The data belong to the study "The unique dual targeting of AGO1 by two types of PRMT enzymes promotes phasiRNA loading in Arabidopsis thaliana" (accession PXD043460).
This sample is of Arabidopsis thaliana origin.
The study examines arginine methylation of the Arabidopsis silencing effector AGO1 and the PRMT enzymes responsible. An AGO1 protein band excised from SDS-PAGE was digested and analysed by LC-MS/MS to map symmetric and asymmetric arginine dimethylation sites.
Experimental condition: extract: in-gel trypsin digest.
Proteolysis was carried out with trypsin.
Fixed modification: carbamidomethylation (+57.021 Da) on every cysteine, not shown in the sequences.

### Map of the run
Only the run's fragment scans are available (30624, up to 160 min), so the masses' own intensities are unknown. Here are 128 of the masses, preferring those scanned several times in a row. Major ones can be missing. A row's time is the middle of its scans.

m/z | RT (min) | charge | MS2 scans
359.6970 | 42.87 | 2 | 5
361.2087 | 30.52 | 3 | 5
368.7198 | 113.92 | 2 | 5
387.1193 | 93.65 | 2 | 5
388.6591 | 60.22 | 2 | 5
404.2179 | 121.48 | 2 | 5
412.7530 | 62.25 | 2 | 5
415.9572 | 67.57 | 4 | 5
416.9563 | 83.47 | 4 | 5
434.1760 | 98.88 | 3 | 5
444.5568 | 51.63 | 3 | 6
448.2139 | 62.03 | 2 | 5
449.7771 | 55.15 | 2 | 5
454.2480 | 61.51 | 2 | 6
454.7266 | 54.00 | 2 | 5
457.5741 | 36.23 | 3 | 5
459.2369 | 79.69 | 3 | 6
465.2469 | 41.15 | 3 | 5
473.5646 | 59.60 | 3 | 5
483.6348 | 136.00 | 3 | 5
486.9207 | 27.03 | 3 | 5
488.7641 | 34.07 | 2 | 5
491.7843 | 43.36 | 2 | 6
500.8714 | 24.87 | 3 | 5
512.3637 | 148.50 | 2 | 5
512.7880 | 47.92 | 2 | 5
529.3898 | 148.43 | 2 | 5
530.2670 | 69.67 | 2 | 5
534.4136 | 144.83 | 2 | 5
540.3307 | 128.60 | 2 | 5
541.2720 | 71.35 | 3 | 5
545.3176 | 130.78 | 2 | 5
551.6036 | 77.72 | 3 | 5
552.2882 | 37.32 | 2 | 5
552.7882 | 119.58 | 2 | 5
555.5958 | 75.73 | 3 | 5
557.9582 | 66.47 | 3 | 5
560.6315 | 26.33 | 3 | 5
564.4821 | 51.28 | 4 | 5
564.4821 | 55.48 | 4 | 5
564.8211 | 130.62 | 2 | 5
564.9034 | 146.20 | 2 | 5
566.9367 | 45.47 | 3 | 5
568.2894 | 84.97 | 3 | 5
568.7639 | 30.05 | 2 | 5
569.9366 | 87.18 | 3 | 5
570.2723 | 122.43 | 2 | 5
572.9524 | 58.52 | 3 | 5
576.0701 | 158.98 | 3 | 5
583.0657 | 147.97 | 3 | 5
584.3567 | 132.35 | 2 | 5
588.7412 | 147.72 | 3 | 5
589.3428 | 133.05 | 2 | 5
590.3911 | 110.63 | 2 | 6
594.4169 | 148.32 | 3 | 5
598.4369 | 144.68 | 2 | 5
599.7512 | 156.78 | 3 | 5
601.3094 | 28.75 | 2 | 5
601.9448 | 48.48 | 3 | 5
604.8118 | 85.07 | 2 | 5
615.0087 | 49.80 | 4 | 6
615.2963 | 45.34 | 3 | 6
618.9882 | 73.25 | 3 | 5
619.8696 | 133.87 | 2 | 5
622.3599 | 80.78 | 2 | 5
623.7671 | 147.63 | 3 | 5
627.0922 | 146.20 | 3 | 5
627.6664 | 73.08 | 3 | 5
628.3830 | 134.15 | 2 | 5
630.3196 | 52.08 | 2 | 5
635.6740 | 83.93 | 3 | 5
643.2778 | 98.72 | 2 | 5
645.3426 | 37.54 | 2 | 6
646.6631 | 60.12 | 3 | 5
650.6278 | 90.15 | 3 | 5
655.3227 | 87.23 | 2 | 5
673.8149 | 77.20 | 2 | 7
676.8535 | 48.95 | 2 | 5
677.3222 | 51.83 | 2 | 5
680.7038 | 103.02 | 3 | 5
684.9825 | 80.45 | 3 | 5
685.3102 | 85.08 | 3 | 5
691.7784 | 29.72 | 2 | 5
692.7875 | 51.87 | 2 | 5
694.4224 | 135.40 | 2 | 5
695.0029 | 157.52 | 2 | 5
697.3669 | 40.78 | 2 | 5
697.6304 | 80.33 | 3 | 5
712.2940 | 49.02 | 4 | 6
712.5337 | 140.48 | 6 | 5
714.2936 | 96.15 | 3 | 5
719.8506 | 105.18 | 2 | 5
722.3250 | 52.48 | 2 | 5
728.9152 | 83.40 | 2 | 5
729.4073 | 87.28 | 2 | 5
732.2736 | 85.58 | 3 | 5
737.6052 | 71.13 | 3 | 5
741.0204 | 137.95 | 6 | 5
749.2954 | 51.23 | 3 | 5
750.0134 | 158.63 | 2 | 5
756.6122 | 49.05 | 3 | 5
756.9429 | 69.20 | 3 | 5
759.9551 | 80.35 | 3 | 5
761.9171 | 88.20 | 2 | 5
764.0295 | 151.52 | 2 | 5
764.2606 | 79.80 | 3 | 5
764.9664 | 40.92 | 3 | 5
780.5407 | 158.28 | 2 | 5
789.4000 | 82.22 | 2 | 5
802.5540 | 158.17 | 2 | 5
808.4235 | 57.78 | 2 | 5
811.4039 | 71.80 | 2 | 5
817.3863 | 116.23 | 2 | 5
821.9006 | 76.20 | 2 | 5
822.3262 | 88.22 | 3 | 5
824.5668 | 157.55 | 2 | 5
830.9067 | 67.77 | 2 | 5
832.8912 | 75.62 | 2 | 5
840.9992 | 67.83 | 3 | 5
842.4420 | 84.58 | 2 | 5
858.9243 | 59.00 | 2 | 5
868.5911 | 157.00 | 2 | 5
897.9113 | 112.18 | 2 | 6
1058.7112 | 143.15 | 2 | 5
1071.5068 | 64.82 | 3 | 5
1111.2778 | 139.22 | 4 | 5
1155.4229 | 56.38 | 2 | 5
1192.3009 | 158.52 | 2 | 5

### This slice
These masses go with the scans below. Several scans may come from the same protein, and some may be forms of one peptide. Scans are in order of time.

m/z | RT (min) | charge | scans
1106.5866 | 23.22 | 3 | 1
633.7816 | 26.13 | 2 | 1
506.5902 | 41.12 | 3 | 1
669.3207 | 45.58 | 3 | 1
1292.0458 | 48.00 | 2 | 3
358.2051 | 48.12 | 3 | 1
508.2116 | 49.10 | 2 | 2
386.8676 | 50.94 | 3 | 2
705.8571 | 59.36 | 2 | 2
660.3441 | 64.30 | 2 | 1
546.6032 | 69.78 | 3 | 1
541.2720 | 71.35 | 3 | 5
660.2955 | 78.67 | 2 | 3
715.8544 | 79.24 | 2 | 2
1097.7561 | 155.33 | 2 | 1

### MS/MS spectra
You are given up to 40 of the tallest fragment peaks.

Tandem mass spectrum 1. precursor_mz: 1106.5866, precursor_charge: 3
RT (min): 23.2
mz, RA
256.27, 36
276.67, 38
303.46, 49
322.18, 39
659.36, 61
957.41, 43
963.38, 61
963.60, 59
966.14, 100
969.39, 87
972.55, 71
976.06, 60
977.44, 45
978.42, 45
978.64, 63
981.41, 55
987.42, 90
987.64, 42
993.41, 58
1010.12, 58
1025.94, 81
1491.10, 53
Top hit: unassigned

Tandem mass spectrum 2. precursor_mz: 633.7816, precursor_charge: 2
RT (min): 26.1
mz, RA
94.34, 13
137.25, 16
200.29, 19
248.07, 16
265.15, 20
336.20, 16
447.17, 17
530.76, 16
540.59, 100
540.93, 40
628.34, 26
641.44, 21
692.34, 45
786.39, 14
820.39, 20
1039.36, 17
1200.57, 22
Top hit: SCQAQPTTM[Oxidation]AR
Assignment confidence: leaning, 80%
From: Kappa-casein (CSN3, P02668, Bos taurus), a common contaminant, if the peptide is right
Peaks accounted for: 692.34 = y6, 820.39 = y7 +Q, 248.07 = b2 +SC, 447.17 = b4 +QA, 628.34 = y6-CH4SO

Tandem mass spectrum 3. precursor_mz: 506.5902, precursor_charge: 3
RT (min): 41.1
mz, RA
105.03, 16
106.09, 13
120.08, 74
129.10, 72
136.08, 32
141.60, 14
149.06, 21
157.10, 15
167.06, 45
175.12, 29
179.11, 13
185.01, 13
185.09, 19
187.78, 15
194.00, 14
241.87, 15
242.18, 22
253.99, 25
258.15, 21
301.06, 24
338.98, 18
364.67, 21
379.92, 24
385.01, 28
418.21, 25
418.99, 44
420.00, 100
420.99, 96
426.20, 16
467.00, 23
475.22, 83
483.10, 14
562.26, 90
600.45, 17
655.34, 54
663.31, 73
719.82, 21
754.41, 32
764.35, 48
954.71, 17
Top hit: KISPGDGVTTSGAGDR
Assignment confidence: confident, 99%
From: Ribonuclease TUDOR 2 (TSN2, Q9FLT0)
Peaks accounted for: 175.12 = y1 +R, 418.21 = y4 +AGD, 475.22 = y5 +G, 562.26 = y6 +S, 663.31 = y7 +T, 764.35 = y8 +T, 242.18 = b2 +KI, 655.34 = b7, 754.41 = b8 +V, 426.20 = int(PGDGV)

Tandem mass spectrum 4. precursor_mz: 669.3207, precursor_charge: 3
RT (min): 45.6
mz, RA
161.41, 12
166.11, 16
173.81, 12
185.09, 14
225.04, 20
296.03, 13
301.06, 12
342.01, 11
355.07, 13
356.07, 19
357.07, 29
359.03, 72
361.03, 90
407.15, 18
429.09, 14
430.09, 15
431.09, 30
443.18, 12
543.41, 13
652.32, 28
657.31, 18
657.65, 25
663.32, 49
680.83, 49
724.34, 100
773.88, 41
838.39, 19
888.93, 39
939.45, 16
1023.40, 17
Top hit: QTTEVSGPSAPTSSETDRR
Assignment confidence: fairly confident, 90%
From: Eukaryotic translation initiation factor 3 subunit A (TIF3A1, Q9LD55)
Peaks accounted for: 166.11 = y2 2+ +RR, 652.32 = y12 2+, 680.83 = y13 2+ +G, 724.34 = y14 2+ +S, 773.88 = y15 2+ +V, 838.39 = y16 2+ +E, 888.93 = y17 2+ +T, 939.45 = y18 2+ +T, 443.18 = b4-NH3, 663.32 = parent-H2O 3+, 185.09 = int(PS)

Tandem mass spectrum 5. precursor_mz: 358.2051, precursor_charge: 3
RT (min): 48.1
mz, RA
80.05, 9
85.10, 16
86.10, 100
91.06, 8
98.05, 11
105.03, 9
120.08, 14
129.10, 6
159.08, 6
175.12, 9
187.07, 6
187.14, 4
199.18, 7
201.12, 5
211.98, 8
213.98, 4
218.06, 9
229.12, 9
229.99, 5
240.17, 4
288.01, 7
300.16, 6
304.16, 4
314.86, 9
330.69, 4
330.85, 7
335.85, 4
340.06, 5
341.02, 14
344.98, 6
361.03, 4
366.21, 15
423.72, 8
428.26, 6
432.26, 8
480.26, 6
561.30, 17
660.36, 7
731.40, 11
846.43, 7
Top hit: ILDAVEKER
Assignment confidence: confident, 99%
From: Sucrose-phosphate synthase 1 (SPS1, Q94BT0)
Peaks accounted for: 175.12 = y1 +R, 304.16 = y2 +E, 432.26 = y3 +K, 561.30 = y4 +E, 660.36 = y5 +V, 330.69 = y5 2+, 731.40 = y6 +A, 366.21 = y6 2+, 846.43 = y7 +D, 423.72 = y7 2+, 480.26 = y8 2+ +L, 199.18 = a2, 159.08 = int(DA-CO), 187.07 = int(DA), 201.12 = int(LD-CO), 229.12 = int(LD), 300.16 = int(LDA), 86.10 = L/I immonium

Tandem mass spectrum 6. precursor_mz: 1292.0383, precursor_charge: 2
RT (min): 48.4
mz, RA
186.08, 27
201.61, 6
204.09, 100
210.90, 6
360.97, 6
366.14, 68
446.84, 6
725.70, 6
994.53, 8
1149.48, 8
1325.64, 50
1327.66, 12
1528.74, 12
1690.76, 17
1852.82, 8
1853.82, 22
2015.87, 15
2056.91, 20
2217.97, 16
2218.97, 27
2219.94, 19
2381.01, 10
Top hit: no peptide assigned

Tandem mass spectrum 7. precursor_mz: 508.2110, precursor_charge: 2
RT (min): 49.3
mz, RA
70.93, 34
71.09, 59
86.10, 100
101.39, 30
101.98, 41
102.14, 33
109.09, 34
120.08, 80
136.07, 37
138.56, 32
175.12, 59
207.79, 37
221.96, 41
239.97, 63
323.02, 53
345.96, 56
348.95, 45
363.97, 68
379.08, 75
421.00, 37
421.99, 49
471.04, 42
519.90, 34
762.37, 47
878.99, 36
Top hit: no confident match

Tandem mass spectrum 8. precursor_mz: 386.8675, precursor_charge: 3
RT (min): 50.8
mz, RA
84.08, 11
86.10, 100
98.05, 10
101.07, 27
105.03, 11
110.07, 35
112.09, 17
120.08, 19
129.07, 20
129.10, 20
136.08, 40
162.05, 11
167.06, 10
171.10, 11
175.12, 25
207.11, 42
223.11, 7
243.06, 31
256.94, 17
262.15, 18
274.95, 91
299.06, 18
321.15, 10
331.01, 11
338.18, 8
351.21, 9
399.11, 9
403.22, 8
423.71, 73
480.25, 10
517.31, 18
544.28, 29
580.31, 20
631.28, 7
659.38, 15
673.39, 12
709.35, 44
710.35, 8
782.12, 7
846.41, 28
Top hit: AGAIHEEIYR
Assignment confidence: confident, 99%
From: Protein TIC110, chloroplastic (TIC110, Q8LPR9)
Peaks accounted for: 175.12 = y1 +R, 338.18 = y2 +Y, 580.31 = y4 +EI, 709.35 = y5 +E, 846.41 = y6 +H, 423.71 = y6 2+, 480.25 = y7 2+ +I, 544.28 = y9 2+ +GA, 129.07 = b2 +AG, 321.15 = y2-NH3, 101.07 = a2, 86.10 = L/I immonium, 110.07 = H immonium, 112.09 = R-NH3 immonium, 136.08 = Y immonium

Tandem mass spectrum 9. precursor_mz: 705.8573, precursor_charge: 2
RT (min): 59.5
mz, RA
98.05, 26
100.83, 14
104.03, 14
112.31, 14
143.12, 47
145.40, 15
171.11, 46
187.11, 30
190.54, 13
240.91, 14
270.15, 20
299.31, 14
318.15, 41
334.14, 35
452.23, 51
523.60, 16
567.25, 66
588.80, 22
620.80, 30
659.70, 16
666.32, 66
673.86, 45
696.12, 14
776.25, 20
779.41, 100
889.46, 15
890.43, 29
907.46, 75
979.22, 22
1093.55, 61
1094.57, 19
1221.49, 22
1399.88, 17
Top hit: DISNHGEAIIGQR at M+1
Assignment confidence: tentative, 45%
From: Sister chromatid cohesion protein PDS5 homolog B (PDS5B, F4I735), if the peptide is right
Peaks accounted for: 1094.57 = y10, 567.25 = b5

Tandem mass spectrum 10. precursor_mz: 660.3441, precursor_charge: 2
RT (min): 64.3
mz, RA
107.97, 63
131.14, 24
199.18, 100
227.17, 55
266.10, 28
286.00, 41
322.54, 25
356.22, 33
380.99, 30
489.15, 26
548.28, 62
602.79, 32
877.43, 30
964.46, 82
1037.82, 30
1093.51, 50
Top hit: LLESSEISASQR
Assignment confidence: fairly confident, 90%
From: Phytochrome E (PHYE, P42498)
Peaks accounted for: 548.28 = y5, 877.43 = y8 +SEI, 964.46 = y9 +S, 1093.51 = y10 +E, 227.17 = b2 +LL, 356.22 = b3 +E, 199.18 = a2

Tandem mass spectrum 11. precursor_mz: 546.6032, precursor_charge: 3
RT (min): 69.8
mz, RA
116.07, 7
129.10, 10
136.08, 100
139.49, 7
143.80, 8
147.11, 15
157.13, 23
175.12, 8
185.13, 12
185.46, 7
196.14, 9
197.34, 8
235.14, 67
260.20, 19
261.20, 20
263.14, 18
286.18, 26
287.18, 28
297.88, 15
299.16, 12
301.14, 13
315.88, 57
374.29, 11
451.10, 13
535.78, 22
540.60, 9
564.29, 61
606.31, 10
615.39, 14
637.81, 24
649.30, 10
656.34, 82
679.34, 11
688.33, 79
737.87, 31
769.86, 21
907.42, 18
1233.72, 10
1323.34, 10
Top hit: VYTM[Oxidation]GPPREELSSR
Assignment confidence: tentative, 40%
Peaks accounted for: 175.12 = y1 +R, 535.78 = y9 2+, 564.29 = y10 2+ +G, 637.81 = y11 2+ +M[Oxidation], 688.33 = y12 2+ +T, 769.86 = y13 2+ +Y, 263.14 = b2 +VY, 656.34 = y12-CH4SO 2+, 679.34 = y12-H2O 2+, 737.87 = y13-CH4SO 2+, 235.14 = a2, 540.60 = parent-H2O 3+, 136.08 = Y immonium

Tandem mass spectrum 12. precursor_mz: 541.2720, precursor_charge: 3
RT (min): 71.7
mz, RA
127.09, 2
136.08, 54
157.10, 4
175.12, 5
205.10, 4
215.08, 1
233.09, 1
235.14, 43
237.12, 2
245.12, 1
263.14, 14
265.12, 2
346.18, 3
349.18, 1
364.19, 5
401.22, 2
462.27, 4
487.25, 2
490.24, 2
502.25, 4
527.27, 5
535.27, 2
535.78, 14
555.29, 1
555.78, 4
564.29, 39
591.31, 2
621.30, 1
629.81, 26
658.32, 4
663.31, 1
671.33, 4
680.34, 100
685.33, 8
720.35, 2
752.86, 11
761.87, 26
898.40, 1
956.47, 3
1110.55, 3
Top hit: VYTMGPPREELSSR
Assignment confidence: confident, 99%
Peaks accounted for: 175.12 = y1 +R, 349.18 = y3 +SS, 462.27 = y4 +L, 591.31 = y5 +E, 720.35 = y6 +E, 487.25 = y8 2+ +PR, 535.78 = y9 2+ +P, 564.29 = y10 2+ +G, 629.81 = y11 2+ +M, 680.34 = y12 2+ +T, 761.87 = y13 2+ +Y, 263.14 = b2 +VY, 364.19 = b3 +T, 956.47 = y8-NH3, 527.27 = y9-NH3 2+, 1110.55 = y10-NH3, 555.29 = y10-H2O 2+, 555.78 = y10-NH3 2+, 621.30 = y11-NH3 2+, 671.33 = y12-H2O 2+, 752.86 = y13-H2O 2+, 245.12 = b2-H2O, 346.18 = b3-H2O, 235.14 = a2, 535.27 = parent-H2O 3+, 205.10 = int(TM-CO), 215.08 = int(TM-H2O), 233.09 = int(TM), 237.12 = int(YT-CO), 265.12 = int(YT), 136.08 = Y immonium

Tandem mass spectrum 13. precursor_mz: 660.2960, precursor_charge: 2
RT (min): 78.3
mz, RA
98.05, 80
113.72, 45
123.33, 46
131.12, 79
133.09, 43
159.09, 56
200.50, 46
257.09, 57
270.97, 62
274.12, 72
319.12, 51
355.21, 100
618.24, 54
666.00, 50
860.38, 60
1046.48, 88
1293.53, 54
Top hit: ICWNEDFHAK
Assignment confidence: fairly confident, 90%
From: Clustered mitochondria protein (FMT, F4J5S1)
Peaks accounted for: 355.21 = y3 +HAK, 860.38 = y7, 1046.48 = y8 +W, 274.12 = b2 +IC, 159.09 = W immonium

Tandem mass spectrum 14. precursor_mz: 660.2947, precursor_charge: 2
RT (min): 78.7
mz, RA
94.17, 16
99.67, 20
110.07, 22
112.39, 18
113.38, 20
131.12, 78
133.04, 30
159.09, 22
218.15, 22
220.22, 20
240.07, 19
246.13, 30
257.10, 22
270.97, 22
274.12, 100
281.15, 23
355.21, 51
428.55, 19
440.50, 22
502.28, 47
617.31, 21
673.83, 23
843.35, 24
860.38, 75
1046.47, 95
Same precursor as scan 13 and at about the same time. Recurring here: that scan's b2, y3, y7 and y8.
Top hit: ICWNEDFHAK
Assignment confidence: confident, 99%
From: Clustered mitochondria protein (FMT, F4J5S1)
Peaks accounted for: 218.15 = y2 +AK, 355.21 = y3 +H, 502.28 = y4 +F, 617.31 = y5 +D, 860.38 = y7 +NE, 1046.47 = y8 +W, 274.12 = b2 +IC, 843.35 = y7-NH3, 246.13 = a2, 110.07 = H immonium, 133.04 = C(cam) immonium, 159.09 = W immonium

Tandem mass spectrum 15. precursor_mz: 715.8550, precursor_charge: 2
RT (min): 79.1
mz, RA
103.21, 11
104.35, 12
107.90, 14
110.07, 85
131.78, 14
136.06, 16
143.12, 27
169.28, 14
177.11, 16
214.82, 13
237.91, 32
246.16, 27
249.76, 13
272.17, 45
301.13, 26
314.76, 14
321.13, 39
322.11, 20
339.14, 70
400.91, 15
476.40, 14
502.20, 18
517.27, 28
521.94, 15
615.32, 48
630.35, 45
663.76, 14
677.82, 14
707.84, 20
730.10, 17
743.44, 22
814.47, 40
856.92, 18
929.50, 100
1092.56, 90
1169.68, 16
Top hit: SNHYDALLAAEAR
Assignment confidence: confident, 99%
From: Ribonuclease TUDOR 2 (TSN2, Q9FLT0) (or a close relative)
Peaks accounted for: 246.16 = y2 +AR, 517.27 = y5 +AAE, 630.35 = y6 +L, 743.44 = y7 +L, 814.47 = y8 +A, 929.50 = y9 +D, 1092.56 = y10 +Y, 615.32 = y11 2+ +H, 339.14 = b3 +SNH, 502.20 = b4 +Y, 321.13 = b3-H2O, 322.11 = b3-NH3, 110.07 = H immonium

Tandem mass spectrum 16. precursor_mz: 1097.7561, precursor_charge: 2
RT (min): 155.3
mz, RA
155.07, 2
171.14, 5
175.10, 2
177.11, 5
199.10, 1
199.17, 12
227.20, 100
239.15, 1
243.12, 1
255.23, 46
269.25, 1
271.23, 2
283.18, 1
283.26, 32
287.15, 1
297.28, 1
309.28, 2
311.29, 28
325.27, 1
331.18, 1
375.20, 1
Top hit: unknown

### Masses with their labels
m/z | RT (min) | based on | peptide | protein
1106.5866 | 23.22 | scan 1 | unassigned | -
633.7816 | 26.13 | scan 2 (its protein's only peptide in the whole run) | SCQAQPTTM[Oxidation]AR (uncertain) | CSN3 of Bos taurus, a contaminant, if the peptide is right (rests on one peptide)
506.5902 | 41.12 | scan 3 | KISPGDGVTTSGAGDR | TSN2
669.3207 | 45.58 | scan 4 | QTTEVSGPSAPTSSETDRR | TIF3A1
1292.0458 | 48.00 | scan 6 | unassigned | -
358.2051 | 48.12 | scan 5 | ILDAVEKER | SPS1
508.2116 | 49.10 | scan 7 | unassigned | -
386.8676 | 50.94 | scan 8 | AGAIHEEIYR | TIC110
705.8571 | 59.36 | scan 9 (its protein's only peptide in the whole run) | DISNHGEAIIGQR at M+1 (only a guess) | PDS5B, if the peptide is right (rests on one peptide)
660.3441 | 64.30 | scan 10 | LLESSEISASQR | PHYE
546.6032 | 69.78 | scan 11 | VYTM[Oxidation]GPPREELSSR (only a guess) | -
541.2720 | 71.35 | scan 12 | VYTMGPPREELSSR | -
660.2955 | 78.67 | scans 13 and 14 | ICWNEDFHAK | FMT
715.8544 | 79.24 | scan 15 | SNHYDALLAAEAR | TSN2 (or a close relative)
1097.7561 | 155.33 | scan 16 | unassigned | -

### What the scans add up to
- Scans 3 and 15: 2 peptides of Ribonuclease TUDOR 2 (TSN2, Q9FLT0). These scans cover residues 463-478 and 529-541 of its 985 residues. 1 of the peptides could also come from a close relative.